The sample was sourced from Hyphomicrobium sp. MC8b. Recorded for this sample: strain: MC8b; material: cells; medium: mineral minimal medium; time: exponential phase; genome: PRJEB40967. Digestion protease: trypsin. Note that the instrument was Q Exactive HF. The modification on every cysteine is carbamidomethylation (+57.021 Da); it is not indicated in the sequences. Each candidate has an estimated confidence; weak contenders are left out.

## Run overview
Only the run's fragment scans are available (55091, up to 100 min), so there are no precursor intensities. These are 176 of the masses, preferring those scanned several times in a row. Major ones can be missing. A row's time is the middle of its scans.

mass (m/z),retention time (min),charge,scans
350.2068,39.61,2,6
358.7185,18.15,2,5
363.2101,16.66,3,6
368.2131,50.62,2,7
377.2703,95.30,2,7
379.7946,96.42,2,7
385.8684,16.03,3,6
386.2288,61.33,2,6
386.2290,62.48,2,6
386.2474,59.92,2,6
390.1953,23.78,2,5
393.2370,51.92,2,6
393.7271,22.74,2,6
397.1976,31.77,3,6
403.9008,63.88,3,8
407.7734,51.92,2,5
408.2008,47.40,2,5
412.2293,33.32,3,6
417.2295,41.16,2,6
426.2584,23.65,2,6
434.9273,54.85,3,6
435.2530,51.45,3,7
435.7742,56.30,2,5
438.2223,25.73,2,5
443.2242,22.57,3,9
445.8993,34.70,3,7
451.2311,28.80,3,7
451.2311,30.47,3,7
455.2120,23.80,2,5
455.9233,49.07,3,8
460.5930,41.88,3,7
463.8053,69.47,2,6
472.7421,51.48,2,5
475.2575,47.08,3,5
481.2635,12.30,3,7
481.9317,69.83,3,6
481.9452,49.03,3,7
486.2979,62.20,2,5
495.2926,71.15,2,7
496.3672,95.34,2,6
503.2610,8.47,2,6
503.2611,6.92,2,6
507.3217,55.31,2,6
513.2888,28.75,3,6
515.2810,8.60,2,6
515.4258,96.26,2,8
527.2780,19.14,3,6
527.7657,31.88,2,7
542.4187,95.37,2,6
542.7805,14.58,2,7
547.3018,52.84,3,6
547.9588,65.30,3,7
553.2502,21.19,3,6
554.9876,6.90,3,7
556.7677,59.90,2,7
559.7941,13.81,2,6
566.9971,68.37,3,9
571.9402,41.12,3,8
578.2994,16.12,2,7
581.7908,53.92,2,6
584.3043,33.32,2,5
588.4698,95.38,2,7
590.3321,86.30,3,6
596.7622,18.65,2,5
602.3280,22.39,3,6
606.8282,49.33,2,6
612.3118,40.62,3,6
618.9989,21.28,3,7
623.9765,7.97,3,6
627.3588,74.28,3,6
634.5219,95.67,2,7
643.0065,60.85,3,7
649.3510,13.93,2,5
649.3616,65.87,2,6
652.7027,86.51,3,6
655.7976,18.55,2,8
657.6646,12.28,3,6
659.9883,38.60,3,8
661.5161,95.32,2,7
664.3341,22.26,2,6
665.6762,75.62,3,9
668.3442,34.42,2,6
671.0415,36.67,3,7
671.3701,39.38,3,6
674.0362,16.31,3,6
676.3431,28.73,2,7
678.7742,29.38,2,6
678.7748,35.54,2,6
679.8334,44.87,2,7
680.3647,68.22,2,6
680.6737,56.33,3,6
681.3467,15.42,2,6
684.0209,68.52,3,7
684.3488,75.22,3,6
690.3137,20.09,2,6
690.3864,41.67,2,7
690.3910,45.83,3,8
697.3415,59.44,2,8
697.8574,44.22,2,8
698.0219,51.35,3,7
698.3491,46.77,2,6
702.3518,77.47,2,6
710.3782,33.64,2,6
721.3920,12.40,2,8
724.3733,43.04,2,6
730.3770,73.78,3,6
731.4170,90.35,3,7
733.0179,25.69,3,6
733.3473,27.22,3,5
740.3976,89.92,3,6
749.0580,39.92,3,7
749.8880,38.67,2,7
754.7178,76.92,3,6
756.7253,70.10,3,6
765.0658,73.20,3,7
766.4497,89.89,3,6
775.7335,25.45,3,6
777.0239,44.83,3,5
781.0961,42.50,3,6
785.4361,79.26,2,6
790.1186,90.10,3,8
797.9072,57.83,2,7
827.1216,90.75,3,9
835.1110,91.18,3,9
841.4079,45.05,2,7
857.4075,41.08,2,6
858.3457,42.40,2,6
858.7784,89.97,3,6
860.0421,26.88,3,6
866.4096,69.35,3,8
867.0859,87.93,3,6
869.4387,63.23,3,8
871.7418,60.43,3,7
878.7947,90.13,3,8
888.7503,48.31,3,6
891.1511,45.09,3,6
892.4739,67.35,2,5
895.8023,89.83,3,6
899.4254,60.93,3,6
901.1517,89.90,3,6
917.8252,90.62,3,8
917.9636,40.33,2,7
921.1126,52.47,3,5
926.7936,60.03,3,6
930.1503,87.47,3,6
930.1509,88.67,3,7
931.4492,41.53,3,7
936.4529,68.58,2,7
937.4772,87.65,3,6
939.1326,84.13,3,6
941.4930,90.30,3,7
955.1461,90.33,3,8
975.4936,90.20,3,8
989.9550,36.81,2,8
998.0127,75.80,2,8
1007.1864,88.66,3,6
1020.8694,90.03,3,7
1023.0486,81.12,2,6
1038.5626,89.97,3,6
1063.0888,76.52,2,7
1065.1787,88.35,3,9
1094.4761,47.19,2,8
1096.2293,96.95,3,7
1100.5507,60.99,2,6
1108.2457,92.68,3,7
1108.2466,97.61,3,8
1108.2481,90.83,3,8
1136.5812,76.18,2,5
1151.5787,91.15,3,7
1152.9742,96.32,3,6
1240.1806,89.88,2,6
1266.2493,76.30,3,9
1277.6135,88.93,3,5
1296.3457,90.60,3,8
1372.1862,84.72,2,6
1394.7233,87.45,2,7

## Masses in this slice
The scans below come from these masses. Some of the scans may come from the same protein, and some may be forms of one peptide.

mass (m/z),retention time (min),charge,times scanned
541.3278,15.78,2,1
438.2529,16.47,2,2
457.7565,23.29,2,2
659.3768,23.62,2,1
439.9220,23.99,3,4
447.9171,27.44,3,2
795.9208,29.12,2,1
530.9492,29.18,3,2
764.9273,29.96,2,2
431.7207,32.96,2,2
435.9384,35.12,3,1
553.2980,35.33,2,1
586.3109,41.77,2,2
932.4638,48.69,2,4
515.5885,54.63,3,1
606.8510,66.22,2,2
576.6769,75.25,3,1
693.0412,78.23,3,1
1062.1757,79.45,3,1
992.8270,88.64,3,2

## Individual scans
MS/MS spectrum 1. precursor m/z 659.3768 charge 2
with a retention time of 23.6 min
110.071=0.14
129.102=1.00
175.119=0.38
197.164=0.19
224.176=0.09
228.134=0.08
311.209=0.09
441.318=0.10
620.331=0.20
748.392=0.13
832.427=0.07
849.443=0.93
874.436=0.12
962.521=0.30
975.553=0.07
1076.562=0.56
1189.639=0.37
Likeliest peptide: KLNITQSTVSAR [0.99]
Source protein: DNA-binding transcriptional regulator, LysR family (SAMN04488557_1055, A0A1I7N1U2, Hyphomicrobium facile)
Peak labels:
175.119 → y1
224.176 → b2-H2O
228.134 → internal LN
620.331 → y6
748.392 → y7
832.427 → y8-NH3
849.443 → y8
962.521 → y9
1076.562 → y10
1189.639 → y11

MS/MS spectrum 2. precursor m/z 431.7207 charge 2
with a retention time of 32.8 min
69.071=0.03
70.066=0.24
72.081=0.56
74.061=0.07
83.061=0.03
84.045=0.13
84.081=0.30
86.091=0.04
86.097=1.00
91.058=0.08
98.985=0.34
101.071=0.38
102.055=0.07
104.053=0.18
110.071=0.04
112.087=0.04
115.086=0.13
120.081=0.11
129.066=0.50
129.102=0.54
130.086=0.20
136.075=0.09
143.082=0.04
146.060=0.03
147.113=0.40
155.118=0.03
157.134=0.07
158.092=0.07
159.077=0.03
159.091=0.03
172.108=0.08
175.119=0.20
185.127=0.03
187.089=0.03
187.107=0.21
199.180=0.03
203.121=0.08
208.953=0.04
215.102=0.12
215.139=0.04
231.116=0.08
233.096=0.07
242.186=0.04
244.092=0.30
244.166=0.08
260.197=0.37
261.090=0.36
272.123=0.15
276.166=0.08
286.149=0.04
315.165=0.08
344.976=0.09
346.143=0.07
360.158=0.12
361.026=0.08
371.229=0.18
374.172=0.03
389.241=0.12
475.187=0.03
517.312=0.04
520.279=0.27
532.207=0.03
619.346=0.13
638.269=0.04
Likeliest peptide: AGDVMELK [0.99]
Source protein: 2-keto-4-pentenoate hydratase/2-oxohepta-3-ene-1,7-dioic acid hydratase (Catechol pathway) (SAMN04488557_2776, A0A1I7NQ31, Hyphomicrobium facile)
Peak labels:
72.081 → imm. V
84.045 → imm. E-H2O
84.081 → imm. K-NH3
86.097 → imm. L/I
101.071 → a2
102.055 → imm. E
104.053 → imm. M
129.066 → b2
129.102 → y1-H2O
130.086 → y1-NH3
147.113 → y1
187.107 → internal DV-CO
203.121 → internal VM-CO
215.102 → internal DV
231.116 → internal VM
233.096 → internal ME-CO
242.186 → y2-H2O
244.092 → b3
260.197 → y2
261.090 → internal ME
272.123 → internal GDV
346.143 → internal DVM
360.158 → internal VME
371.229 → y3-H2O
374.172 → internal MEL
389.241 → y3
475.187 → internal DVME
520.279 → y4
619.346 → y5

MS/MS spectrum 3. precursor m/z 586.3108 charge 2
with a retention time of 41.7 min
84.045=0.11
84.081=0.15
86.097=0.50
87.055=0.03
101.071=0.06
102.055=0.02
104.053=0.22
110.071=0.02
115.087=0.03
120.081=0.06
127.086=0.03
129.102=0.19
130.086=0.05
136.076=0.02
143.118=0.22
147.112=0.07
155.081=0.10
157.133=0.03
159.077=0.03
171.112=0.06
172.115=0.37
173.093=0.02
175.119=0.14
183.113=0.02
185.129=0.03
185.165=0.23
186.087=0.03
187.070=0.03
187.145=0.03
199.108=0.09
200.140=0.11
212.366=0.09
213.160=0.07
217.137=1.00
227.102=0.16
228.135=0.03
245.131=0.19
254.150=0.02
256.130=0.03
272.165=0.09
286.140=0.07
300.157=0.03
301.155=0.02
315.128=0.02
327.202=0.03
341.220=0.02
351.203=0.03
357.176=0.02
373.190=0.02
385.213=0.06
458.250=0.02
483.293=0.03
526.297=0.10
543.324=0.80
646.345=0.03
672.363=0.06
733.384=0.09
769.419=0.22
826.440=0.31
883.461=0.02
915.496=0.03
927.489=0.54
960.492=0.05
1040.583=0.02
Likeliest peptide: MITGPEPGLTR [0.99]
Source protein: GTPase Der (der, A0A1I7NJ98, Hyphomicrobium facile)
Peak labels:
84.045 → imm. E-H2O
86.097 → imm. L/I
102.055 → imm. E
104.053 → imm. M
127.086 → internal GP-CO
143.118 → internal GL-CO
155.081 → internal GP
159.077 → internal TG
171.112 → internal GL
175.119 → y1
199.108 → internal PE-CO
217.137 → a2
227.102 → internal PE
245.131 → b2
256.130 → internal TGP
272.165 → y5++
385.213 → y7++
526.297 → y5-NH3
543.324 → y5
672.363 → y6
769.419 → y7
826.440 → y8
927.489 → y9

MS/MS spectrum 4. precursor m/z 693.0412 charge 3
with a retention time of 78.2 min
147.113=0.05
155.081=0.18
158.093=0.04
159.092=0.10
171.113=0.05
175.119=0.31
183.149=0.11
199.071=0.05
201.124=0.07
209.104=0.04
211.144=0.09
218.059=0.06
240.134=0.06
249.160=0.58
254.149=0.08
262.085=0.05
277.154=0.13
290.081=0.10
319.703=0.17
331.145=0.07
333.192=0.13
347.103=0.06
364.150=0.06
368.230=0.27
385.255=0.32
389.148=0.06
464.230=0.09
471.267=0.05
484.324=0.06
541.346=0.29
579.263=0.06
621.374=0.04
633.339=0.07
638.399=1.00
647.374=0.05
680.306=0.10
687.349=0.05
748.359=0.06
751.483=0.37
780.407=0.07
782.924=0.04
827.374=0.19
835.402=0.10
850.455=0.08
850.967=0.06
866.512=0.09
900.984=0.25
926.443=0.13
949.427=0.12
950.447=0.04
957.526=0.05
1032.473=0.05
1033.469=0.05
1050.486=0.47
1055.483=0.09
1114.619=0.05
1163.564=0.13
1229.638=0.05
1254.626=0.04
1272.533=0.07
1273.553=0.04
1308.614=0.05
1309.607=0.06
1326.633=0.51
Likeliest peptide: no reliable match

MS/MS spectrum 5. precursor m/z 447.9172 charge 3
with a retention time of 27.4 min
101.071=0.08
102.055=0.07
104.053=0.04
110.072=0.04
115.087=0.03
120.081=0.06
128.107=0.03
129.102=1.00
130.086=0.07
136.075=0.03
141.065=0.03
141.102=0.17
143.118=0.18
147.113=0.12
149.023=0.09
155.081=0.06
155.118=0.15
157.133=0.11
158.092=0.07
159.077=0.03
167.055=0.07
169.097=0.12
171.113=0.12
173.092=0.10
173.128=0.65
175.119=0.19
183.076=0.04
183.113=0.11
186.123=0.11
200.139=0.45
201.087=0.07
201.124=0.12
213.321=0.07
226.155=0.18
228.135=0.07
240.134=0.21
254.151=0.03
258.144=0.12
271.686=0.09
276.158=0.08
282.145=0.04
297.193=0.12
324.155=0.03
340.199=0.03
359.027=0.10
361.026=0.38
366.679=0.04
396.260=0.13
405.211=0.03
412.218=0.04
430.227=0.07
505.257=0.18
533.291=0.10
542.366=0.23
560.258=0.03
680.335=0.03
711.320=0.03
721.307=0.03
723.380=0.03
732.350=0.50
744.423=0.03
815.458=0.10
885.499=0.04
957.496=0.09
Likeliest peptide: TVALPKPTETER [0.65]
Source protein: ADP/GDP-polyphosphate phosphotransferase (SAMN04488557_0035, A0A1I7MTH0, Hyphomicrobium facile), if the peptide is right
Peak labels:
102.055 → imm. E
158.092 → y1-NH3
173.128 → a2
175.119 → y1
183.113 → b2-H2O
201.124 → b2
254.151 → b3-H2O
366.679 → y6++
405.211 → y3
732.350 → y6
957.496 → y8

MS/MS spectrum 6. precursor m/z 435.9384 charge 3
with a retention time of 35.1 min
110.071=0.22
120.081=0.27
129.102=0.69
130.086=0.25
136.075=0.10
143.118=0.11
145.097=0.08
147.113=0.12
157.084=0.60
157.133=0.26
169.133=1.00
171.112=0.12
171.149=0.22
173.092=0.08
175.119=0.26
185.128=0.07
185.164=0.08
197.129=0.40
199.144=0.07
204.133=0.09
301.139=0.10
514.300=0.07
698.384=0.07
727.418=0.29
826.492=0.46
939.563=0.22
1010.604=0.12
Likeliest peptide: PVVAIVGRPNVGK [0.99]
Source protein: GTPase Der (der, A0A1I7NJ98, Hyphomicrobium facile)
Peak labels:
129.102 → y1-H2O
130.086 → y1-NH3
143.118 → internal VA-CO
147.113 → y1
157.133 → internal AI-CO
169.133 → a2
171.112 → internal VA
171.149 → internal VV-CO
185.128 → internal AI
197.129 → b2
199.144 → internal VV
204.133 → y2
514.300 → y5
727.418 → y7
826.492 → y8
939.563 → y9
1010.604 → y10

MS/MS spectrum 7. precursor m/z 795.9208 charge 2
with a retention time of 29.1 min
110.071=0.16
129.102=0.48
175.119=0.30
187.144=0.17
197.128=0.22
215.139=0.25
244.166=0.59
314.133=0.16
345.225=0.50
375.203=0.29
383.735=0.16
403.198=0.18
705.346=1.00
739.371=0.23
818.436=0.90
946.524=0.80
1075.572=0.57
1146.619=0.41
Likeliest peptide: ITETAEKLSASDAVR [0.99]
Source protein: GTPase Der (der, A0A1I7NJ98, Hyphomicrobium facile)
Peak labels:
175.119 → y1
187.144 → a2
197.128 → b2-H2O
215.139 → b2
345.225 → y3
705.346 → y7
739.371 → y14++
818.436 → y8
946.524 → y9
1075.572 → y10
1146.619 → y11

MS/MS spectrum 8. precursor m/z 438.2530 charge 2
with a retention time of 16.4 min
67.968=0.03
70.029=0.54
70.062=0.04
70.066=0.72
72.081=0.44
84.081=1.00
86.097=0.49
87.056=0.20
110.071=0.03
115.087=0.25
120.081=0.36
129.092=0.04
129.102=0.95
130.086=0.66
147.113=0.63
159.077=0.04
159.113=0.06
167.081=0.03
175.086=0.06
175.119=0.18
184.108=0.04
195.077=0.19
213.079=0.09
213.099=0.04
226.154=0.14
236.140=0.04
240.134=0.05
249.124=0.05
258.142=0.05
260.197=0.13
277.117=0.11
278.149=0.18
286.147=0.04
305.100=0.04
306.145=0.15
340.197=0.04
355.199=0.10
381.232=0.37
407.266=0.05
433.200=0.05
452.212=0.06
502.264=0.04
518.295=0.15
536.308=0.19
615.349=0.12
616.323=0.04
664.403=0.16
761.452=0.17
Likeliest peptide: NPKEFLK [0.99]
Source protein: 2-keto-4-pentenoate hydratase/2-oxohepta-3-ene-1,7-dioic acid hydratase (Catechol pathway) (SAMN04488557_2776, A0A1I7NQ31, Hyphomicrobium facile)
Peak labels:
70.066 → imm. P
84.081 → imm. K-NH3
86.097 → imm. L/I
87.056 → a1
120.081 → imm. F
129.102 → y1-H2O
130.086 → y1-NH3
147.113 → y1
184.108 → a2
195.077 → b2-NH3
226.154 → internal PK
240.134 → internal KE-H2O
249.124 → internal EF-CO
258.142 → internal KE
260.197 → y2
277.117 → internal EF
340.197 → b3
355.199 → internal PKE
381.232 → y6++
407.266 → y3
452.212 → b4-NH3
502.264 → internal PKEF
518.295 → y4-H2O
536.308 → y4
615.349 → internal PKEFL
664.403 → y5
761.452 → y6

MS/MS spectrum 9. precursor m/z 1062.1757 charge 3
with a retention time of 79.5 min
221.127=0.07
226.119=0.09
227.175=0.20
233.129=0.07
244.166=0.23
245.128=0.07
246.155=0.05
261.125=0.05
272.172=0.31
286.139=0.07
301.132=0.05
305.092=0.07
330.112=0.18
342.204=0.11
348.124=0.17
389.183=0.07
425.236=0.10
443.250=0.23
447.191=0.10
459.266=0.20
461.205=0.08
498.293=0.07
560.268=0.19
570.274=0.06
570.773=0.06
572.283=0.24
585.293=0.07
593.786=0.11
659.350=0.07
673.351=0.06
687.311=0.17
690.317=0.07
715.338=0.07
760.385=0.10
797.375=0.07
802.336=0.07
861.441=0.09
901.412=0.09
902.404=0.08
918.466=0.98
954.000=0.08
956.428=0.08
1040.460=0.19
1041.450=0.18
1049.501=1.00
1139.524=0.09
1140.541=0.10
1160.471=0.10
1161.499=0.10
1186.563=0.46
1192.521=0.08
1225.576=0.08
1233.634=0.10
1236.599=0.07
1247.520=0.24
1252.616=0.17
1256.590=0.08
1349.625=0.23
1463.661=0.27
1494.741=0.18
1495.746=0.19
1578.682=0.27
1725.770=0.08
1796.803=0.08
Likeliest peptide: not identified

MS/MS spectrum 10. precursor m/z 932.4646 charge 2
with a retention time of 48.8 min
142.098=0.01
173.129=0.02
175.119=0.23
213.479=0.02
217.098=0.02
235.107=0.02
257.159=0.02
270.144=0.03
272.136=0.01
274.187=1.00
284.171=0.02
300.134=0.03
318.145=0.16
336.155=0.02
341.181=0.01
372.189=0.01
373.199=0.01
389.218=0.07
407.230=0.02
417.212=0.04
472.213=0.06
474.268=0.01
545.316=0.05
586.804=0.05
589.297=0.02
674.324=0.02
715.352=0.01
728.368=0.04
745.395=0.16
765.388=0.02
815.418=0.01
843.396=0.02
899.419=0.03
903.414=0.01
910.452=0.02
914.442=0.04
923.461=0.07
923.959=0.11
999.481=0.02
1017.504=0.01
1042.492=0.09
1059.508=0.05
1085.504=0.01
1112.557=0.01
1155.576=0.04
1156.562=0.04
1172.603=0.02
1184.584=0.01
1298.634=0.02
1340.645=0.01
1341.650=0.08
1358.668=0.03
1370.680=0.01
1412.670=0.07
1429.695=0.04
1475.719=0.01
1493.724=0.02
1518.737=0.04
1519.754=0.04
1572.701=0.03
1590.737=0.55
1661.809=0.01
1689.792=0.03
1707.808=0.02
Likeliest peptide: FSTVAGELGAADAERDVR [0.99]
Peak labels:
175.119 → y1
217.098 → b2-H2O
235.107 → b2
257.159 → y2-NH3
272.136 → internal RD
274.187 → y2
318.145 → b3-H2O
336.155 → b3
372.189 → y3-NH3
389.218 → y3
417.212 → b4-H2O
472.213 → internal DAER
545.316 → y4
586.804 → y11++
715.352 → y14++
728.368 → y6-NH3
745.395 → y6
815.418 → y16++
843.396 → y7-NH3
914.442 → y8-NH3
923.461 → p-H2O++
923.959 → p-NH3++
1042.492 → y10-NH3
1059.508 → y10
1155.576 → y11-NH3
1172.603 → y11
1340.645 → y13-H2O
1341.650 → y13-NH3
1358.668 → y13
1412.670 → y14-NH3
1429.695 → y14
1475.719 → b15
1590.737 → b16
1661.809 → a17
1689.792 → b17

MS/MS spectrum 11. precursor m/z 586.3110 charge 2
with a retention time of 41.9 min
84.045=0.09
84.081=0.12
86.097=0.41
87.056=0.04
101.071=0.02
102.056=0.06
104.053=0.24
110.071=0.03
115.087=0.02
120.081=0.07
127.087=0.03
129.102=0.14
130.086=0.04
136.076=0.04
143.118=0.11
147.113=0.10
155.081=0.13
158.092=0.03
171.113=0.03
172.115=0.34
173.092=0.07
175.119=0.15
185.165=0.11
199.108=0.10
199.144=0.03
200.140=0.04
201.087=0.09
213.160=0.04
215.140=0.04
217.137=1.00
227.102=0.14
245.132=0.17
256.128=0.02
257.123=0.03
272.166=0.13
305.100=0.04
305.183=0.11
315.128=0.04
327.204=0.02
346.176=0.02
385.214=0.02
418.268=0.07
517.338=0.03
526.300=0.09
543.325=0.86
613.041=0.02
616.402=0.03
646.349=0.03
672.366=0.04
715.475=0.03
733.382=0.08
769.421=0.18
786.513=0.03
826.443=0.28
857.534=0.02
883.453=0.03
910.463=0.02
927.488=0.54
Same precursor as scan 3 and at about the same time. Recurring here: scan 3's y1, y5, y5++, y6, y7, y7++, y8 and y9.
Likeliest peptide: MITGPEPGLTR [0.99]
Source protein: GTPase Der (der, A0A1I7NJ98, Hyphomicrobium facile)
Peak labels:
84.045 → imm. E-H2O
86.097 → imm. L/I
102.056 → imm. E
104.053 → imm. M
127.087 → internal GP-CO
143.118 → internal GL-CO
155.081 → internal GP
158.092 → y1-NH3
171.113 → internal GL
175.119 → y1
199.108 → internal PE-CO
215.140 → internal IT
217.137 → a2
227.102 → internal PE
245.132 → b2
256.128 → internal TGP
272.166 → y5++
346.176 → b3
385.214 → y7++
526.300 → y5-NH3
543.325 → y5
672.366 → y6
769.421 → y7
826.443 → y8
910.463 → y9-NH3
927.488 → y9

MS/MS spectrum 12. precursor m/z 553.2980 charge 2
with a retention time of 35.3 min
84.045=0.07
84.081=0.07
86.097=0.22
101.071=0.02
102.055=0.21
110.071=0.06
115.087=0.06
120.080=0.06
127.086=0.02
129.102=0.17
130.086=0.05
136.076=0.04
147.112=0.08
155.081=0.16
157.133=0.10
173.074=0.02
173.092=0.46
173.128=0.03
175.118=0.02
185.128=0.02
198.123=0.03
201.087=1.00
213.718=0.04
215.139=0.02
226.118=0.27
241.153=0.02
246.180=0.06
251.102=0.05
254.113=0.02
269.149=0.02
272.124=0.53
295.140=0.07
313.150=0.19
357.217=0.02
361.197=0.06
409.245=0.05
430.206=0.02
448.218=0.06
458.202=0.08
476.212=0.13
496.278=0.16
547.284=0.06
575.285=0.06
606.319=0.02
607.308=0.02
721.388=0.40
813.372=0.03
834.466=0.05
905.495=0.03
Likeliest peptide: AEALPQSYVK [0.99]
Source protein: GTPase Der (der, A0A1I7NJ98, Hyphomicrobium facile)
Peak labels:
84.045 → imm. E-H2O
84.081 → imm. K-NH3
86.097 → imm. L/I
101.071 → imm. Q
102.055 → imm. E
129.102 → y1-H2O
130.086 → y1-NH3
136.076 → imm. Y
147.112 → y1
157.133 → internal AL-CO
173.092 → a2
185.128 → internal AL
198.123 → internal PQ-CO
201.087 → b2
226.118 → internal PQ
246.180 → y2
251.102 → internal SY
254.113 → b3-H2O
272.124 → b3
295.140 → internal PQS-H2O
313.150 → internal PQS
361.197 → y6++
409.245 → y3
476.212 → internal PQSY
496.278 → y4
575.285 → internal PQSYV
606.319 → y5-H2O
607.308 → y5-NH3
721.388 → y6
834.466 → y7
905.495 → y8

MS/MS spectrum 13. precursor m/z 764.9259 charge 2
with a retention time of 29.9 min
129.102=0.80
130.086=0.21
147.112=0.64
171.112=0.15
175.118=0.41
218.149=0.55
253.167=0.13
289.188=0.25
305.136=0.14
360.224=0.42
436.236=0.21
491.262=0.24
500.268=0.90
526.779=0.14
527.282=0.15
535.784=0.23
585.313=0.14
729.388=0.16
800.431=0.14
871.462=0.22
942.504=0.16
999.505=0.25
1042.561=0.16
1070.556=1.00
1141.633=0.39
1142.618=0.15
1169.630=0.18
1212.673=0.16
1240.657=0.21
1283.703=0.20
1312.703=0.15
Likeliest peptide: LRDATTAAAAGAVAAAK [0.99]
Source protein: Predicted 5' DNA nuclease, flap endonuclease-1-like, helix-3-turn-helix (H3TH) domain (SAMN04488557_1036, A0A1I7N1R6, Hyphomicrobium facile)
Peak labels:
129.102 → y1-H2O
130.086 → y1-NH3
147.112 → y1
171.112 → internal AV
218.149 → y2
253.167 → b2-NH3
289.188 → y3
360.224 → y4
436.236 → b9++
491.262 → b11-H2O++
500.268 → b11++
526.779 → b12-H2O++
527.282 → b12-H2O++ 13C
535.784 → b12++
585.313 → b13++
729.388 → b7
800.431 → b8
871.462 → b9
942.504 → b10
999.505 → b11
1042.561 → a12
1070.556 → b12
1141.633 → a13
1169.630 → b13
1212.673 → a14
1240.657 → b14

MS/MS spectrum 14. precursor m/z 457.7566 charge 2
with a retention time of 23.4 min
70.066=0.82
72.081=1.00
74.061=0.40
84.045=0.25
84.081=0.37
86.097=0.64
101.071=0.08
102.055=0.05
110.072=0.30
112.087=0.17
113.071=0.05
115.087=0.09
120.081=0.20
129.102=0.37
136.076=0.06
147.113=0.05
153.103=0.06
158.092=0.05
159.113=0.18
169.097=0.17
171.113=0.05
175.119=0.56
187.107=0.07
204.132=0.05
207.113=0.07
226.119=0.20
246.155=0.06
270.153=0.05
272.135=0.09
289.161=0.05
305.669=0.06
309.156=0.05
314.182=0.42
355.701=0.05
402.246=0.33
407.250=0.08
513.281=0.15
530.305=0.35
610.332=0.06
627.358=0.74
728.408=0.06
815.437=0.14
Likeliest peptide: VSTPQLNR [0.99]
Source protein: a variant or close relative of GTPase Der (der, A0A1I7NJ98, Hyphomicrobium facile)
Peak labels:
70.066 → imm. P
72.081 → imm. V
74.061 → imm. T
84.045 → imm. Q-NH3
86.097 → imm. L/I
101.071 → imm. Q
112.087 → imm. R-NH3
158.092 → y1-NH3
159.113 → a2
169.097 → b2-H2O
175.119 → y1
187.107 → b2
226.119 → internal PQ
272.135 → y2-NH3
289.161 → y2
305.669 → y5-NH3++
314.182 → y5++
355.701 → y6-H2O++
402.246 → y3
513.281 → y4-NH3
530.305 → y4
610.332 → y5-NH3
627.358 → y5
728.408 → y6
815.437 → y7

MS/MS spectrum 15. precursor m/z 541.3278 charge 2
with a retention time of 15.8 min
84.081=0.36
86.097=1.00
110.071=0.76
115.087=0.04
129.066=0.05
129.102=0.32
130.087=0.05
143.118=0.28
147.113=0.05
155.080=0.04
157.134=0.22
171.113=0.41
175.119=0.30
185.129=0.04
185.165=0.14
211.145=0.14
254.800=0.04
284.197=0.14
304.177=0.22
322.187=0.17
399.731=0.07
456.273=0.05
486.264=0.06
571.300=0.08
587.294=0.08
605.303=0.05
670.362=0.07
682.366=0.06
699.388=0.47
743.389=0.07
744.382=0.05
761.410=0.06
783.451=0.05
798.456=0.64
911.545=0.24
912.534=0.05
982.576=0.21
Likeliest peptide: VAIVGRPNAGK [0.99]
Source protein: GTPase Der (der, A0A1I7NJ98, Hyphomicrobium facile)
Peak labels:
84.081 → imm. K-NH3
86.097 → imm. L/I
129.066 → internal AG
129.102 → y1-H2O
130.087 → y1-NH3
143.118 → a2
147.113 → y1
157.134 → internal AI-CO
171.113 → b2
185.129 → internal AI
284.197 → b3
399.731 → y8++
456.273 → y9++
486.264 → y5
682.366 → y7-NH3
699.388 → y7
798.456 → y8
911.545 → y9
982.576 → y10

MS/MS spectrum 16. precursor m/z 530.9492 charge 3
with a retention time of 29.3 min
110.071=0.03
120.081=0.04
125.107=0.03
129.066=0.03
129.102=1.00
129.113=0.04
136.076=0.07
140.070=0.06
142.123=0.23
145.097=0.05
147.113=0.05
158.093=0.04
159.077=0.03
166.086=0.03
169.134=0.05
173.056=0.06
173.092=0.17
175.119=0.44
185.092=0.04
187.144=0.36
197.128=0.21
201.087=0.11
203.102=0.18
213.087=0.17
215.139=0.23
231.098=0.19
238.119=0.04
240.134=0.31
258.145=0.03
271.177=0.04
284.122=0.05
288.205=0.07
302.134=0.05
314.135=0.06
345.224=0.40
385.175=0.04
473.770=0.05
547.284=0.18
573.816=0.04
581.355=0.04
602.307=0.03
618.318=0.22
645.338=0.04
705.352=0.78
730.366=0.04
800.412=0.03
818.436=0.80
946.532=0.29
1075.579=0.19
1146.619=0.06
Same neutral mass as scan 7, at another charge and at about the same time. The peaks in common include scan 7's b2, y1, y3, y7, y8, y9, y10 and y11.
Likeliest peptide: ITETAEKLSASDAVR [0.99]
Source protein: GTPase Der (der, A0A1I7NJ98, Hyphomicrobium facile)
Peak labels:
129.113 → imm. R
145.097 → internal TA-CO
158.093 → y1-NH3
159.077 → internal SA
173.092 → internal TA
175.119 → y1
187.144 → a2
197.128 → b2-H2O
201.087 → internal AE
203.102 → internal TE-CO
213.087 → internal TE-H2O
215.139 → b2
231.098 → internal TE
240.134 → internal EK-H2O
258.145 → internal EK
284.122 → internal ETA-H2O
302.134 → internal ETA
345.224 → y3
473.770 → y9++
547.284 → y5
573.816 → y11++
618.318 → y6
705.352 → y7
730.366 → y14-H2O++
818.436 → y8
946.532 → y9
1075.579 → y10
1146.619 → y11

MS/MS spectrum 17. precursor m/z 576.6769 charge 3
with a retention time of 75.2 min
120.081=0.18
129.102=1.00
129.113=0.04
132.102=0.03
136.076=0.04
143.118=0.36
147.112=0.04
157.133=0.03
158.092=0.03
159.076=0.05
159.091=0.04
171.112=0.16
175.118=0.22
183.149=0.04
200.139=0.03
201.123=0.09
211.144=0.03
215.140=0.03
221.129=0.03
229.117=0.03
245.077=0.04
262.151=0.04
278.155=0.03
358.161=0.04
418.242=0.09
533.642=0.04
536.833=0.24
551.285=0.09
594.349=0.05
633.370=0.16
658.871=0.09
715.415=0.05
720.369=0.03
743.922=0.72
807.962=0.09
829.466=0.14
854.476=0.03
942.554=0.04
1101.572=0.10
Likeliest peptide: IKGLEDLLGRPLFTR [0.99]
Source protein: DNA-binding transcriptional regulator, LysR family (SAMN04488557_1055, A0A1I7N1U2, Hyphomicrobium facile)
Peak labels:
120.081 → imm. F
129.113 → imm. R
143.118 → internal GL-CO
158.092 → y1-NH3
171.112 → internal GL
175.118 → y1
183.149 → internal PL-CO
201.123 → internal DL-CO
211.144 → internal PL
229.117 → internal DL
245.077 → internal ED
358.161 → internal LED
536.833 → y9++
594.349 → y10++
633.370 → y5
658.871 → y11++
715.415 → y12++
743.922 → y13++
807.962 → y14++
829.466 → y7-NH3
942.554 → y8-NH3

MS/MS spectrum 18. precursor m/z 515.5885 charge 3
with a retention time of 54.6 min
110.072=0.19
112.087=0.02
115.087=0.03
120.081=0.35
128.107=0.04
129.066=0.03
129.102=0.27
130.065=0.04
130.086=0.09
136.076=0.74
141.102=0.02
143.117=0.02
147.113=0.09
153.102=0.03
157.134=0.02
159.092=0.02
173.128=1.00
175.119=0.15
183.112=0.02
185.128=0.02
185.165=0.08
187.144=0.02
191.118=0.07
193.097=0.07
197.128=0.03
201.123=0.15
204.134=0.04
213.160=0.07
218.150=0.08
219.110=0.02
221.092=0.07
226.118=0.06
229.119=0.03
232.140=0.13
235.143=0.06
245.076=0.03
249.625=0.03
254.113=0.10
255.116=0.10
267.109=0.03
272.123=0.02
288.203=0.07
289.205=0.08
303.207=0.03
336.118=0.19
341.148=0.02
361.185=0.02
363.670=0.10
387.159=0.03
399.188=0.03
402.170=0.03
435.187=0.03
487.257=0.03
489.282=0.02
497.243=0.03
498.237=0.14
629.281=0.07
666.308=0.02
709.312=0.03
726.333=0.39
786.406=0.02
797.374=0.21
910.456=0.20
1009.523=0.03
Likeliest peptide: SLDGYVLAPMHEGR [0.99]
Source protein: AAA domain-containing protein (SAMN04488557_0033, A0A1I7MTG9, Hyphomicrobium facile)
Peak labels:
110.072 → imm. H
112.087 → imm. R-NH3
136.076 → imm. Y
157.134 → internal LA-CO
173.128 → a2
175.119 → y1
183.112 → b2-H2O
185.128 → internal LA
185.165 → internal VL-CO
193.097 → internal GY-CO
201.123 → b2
213.160 → internal VL
221.092 → internal GY
229.119 → internal LD
232.140 → y2
249.625 → y4++
267.109 → internal HE
336.118 → internal DGY
361.185 → y3
363.670 → y6++
399.188 → y7++
435.187 → internal DGYV
498.237 → y4
629.281 → y5
709.312 → y6-NH3
726.333 → y6
797.374 → y7
910.456 → y8
1009.523 → y9

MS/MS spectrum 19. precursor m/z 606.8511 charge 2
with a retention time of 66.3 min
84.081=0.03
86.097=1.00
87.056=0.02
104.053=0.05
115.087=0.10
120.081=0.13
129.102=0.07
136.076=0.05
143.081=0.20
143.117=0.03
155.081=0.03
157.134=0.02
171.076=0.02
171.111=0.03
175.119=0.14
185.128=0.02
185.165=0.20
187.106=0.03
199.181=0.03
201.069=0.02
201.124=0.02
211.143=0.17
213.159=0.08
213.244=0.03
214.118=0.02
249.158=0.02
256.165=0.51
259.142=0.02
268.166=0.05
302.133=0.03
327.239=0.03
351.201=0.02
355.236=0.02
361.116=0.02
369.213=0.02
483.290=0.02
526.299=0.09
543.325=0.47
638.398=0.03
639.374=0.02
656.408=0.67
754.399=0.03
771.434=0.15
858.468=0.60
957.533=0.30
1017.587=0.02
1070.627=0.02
Likeliest peptide: AALVSDLPGLTR [0.99]
Source protein: GTPase Der (der, A0A1I7NJ98, Hyphomicrobium facile)
Peak labels:
86.097 → imm. L/I
115.087 → a2
143.081 → b2
143.117 → internal GL-CO
155.081 → internal PG
157.134 → internal AL-CO
171.111 → internal GL
175.119 → y1
185.128 → internal AL
185.165 → internal LV-CO
187.106 → internal VS
211.143 → internal LP
213.159 → internal LV
256.165 → b3
259.142 → y2-NH3
268.166 → internal LPG
302.133 → internal VSD
327.239 → a4
355.236 → b4
369.213 → internal PGLT
526.299 → y5-NH3
543.325 → y5
638.398 → y6-H2O
639.374 → y6-NH3
656.408 → y6
771.434 → y7
858.468 → y8
957.533 → y9
1070.627 → y10

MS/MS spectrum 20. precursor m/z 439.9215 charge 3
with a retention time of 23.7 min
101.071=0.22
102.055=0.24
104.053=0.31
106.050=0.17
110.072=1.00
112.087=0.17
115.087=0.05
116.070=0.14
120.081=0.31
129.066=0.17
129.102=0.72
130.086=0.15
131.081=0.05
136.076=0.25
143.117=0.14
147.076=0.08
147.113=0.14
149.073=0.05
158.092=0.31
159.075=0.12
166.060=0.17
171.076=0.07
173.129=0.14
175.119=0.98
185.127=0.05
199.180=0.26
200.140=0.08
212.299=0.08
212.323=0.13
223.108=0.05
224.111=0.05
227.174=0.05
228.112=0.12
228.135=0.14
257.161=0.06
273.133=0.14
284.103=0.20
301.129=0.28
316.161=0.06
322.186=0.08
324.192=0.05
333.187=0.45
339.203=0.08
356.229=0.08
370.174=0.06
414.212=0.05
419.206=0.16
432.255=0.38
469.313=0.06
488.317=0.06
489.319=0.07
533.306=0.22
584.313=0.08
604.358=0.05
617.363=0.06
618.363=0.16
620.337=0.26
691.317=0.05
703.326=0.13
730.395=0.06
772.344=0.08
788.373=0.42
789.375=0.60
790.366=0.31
Likeliest peptide: KLNITQSTVSAR [0.99]
Source protein: DNA-binding transcriptional regulator, LysR family (SAMN04488557_1055, A0A1I7N1U2, Hyphomicrobium facile)
Peak labels:
101.071 → imm. Q
112.087 → imm. R-NH3
158.092 → y1-NH3
175.119 → y1
316.161 → y3-NH3
333.187 → y3
339.203 → b3-NH3
356.229 → b3
432.255 → y4
469.313 → b4
533.306 → y5
620.337 → y6

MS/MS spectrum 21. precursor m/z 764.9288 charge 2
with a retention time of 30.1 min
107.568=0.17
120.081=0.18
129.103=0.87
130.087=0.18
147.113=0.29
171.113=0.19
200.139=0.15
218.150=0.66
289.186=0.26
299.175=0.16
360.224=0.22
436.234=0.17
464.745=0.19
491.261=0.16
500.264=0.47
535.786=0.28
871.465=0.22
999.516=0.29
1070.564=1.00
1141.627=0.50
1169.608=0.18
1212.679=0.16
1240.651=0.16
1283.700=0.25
Same precursor as scan 13 and at about the same time. Recurring here: scan 13's b12, b12++, b13, b14, y1, y2, y3 and y4.
Likeliest peptide: LRDATTAAAAGAVAAAK [0.90]
Source protein: Predicted 5' DNA nuclease, flap endonuclease-1-like, helix-3-turn-helix (H3TH) domain (SAMN04488557_1036, A0A1I7N1R6, Hyphomicrobium facile)
Peak labels:
129.103 → y1-H2O
130.087 → y1-NH3
147.113 → y1
171.113 → internal AV
200.139 → y2-H2O
218.150 → y2
289.186 → y3
360.224 → y4
436.234 → b9++
491.261 → b11-H2O++
500.264 → b11++
535.786 → b12++
871.465 → b9
999.516 → b11
1070.564 → b12
1141.627 → a13
1169.608 → b13
1240.651 → b14

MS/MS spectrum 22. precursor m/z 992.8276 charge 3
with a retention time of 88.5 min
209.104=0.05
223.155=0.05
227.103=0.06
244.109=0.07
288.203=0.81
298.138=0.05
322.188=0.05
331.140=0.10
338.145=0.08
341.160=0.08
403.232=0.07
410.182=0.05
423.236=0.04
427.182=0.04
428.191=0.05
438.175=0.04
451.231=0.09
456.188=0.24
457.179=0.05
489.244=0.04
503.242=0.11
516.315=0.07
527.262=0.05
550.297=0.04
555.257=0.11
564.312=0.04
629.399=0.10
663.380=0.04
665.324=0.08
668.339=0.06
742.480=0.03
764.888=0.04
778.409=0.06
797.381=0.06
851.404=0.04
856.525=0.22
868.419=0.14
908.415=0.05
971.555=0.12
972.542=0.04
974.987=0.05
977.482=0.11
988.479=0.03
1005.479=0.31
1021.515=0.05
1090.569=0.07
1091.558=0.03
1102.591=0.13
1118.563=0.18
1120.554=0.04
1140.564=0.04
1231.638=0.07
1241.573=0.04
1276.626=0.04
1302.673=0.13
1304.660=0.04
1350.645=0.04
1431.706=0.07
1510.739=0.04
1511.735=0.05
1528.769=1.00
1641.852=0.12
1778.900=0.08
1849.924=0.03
Likeliest peptide: SGWPGWDVIEAHIPEAEMDNLIIDLR [0.99]
Peak labels:
209.104 → internal AH
227.103 → internal PE
244.109 → internal GW
288.203 → y2
298.138 → internal PEA
322.188 → internal AHI
331.140 → b3
338.145 → internal EAH
341.160 → internal GWP
403.232 → y3
410.182 → b4-H2O
427.182 → internal PEAE
428.191 → b4
451.231 → internal IEAH
456.188 → internal PGWD
516.315 → y4
555.257 → internal PGWDV
629.399 → y5
668.339 → internal PGWDVI
742.480 → y6
764.888 → y13++
856.525 → y7
971.555 → y8
1102.591 → y9
1231.638 → y10
1302.673 → y11
1431.706 → y12
1511.735 → y13-NH3
1528.769 → y13
1641.852 → y14
1778.900 → y15

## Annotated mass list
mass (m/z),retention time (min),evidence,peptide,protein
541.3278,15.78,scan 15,VAIVGRPNAGK,der
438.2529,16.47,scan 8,NPKEFLK,"2-keto-4-pentenoate hydratase/2-oxohepta-3-ene-1,7-dioic acid hydratase (Catechol pathway) (A0A1I7NQ31)"
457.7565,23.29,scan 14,VSTPQLNR,a variant or close relative of der
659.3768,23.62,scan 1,KLNITQSTVSAR,"DNA-binding transcriptional regulator, LysR family (A0A1I7N1U2)"
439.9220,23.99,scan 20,KLNITQSTVSAR,"DNA-binding transcriptional regulator, LysR family (A0A1I7N1U2)"
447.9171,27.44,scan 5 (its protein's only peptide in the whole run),TVALPKPTETER (uncertain),"ADP/GDP-polyphosphate phosphotransferase (A0A1I7MTH0), if the peptide is right (rests on one peptide)"
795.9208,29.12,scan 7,ITETAEKLSASDAVR,der
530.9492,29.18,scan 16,ITETAEKLSASDAVR,der
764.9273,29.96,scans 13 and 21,LRDATTAAAAGAVAAAK,"Predicted 5' DNA nuclease, flap endonuclease-1-like, helix-3-turn-helix (H3TH) domain (A0A1I7N1R6)"
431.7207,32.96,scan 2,AGDVMELK,"2-keto-4-pentenoate hydratase/2-oxohepta-3-ene-1,7-dioic acid hydratase (Catechol pathway) (A0A1I7NQ31)"
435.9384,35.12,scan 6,PVVAIVGRPNVGK,der
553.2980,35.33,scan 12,AEALPQSYVK,der
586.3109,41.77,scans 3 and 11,MITGPEPGLTR,der
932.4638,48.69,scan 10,FSTVAGELGAADAERDVR,-
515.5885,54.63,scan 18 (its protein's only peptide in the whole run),SLDGYVLAPMHEGR,AAA domain-containing protein (A0A1I7MTG9) (rests on one peptide)
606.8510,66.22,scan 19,AALVSDLPGLTR,der
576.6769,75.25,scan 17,IKGLEDLLGRPLFTR,"DNA-binding transcriptional regulator, LysR family (A0A1I7N1U2)"
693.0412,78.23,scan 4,unknown,-
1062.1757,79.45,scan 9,unknown,-
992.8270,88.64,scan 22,SGWPGWDVIEAHIPEAEMDNLIIDLR,-

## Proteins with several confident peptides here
- Scans 1, 17 and 20: 2 peptides of DNA-binding transcriptional regulator, LysR family (SAMN04488557_1055, A0A1I7N1U2, Hyphomicrobium facile). These scans cover residues 24-50 of its 282 residues.
- Scans 2 and 8: 2 peptides of 2-keto-4-pentenoate hydratase/2-oxohepta-3-ene-1,7-dioic acid hydratase (Catechol pathway) (SAMN04488557_2776, A0A1I7NQ31, Hyphomicrobium facile). These scans cover residues 252-266 of its 282 residues.
- Scans 3, 6, 7, 11, 12, 14, 15, 16 and 19: 7 peptides of GTPase Der (der, A0A1I7NJ98, Hyphomicrobium facile) or of its close relatives.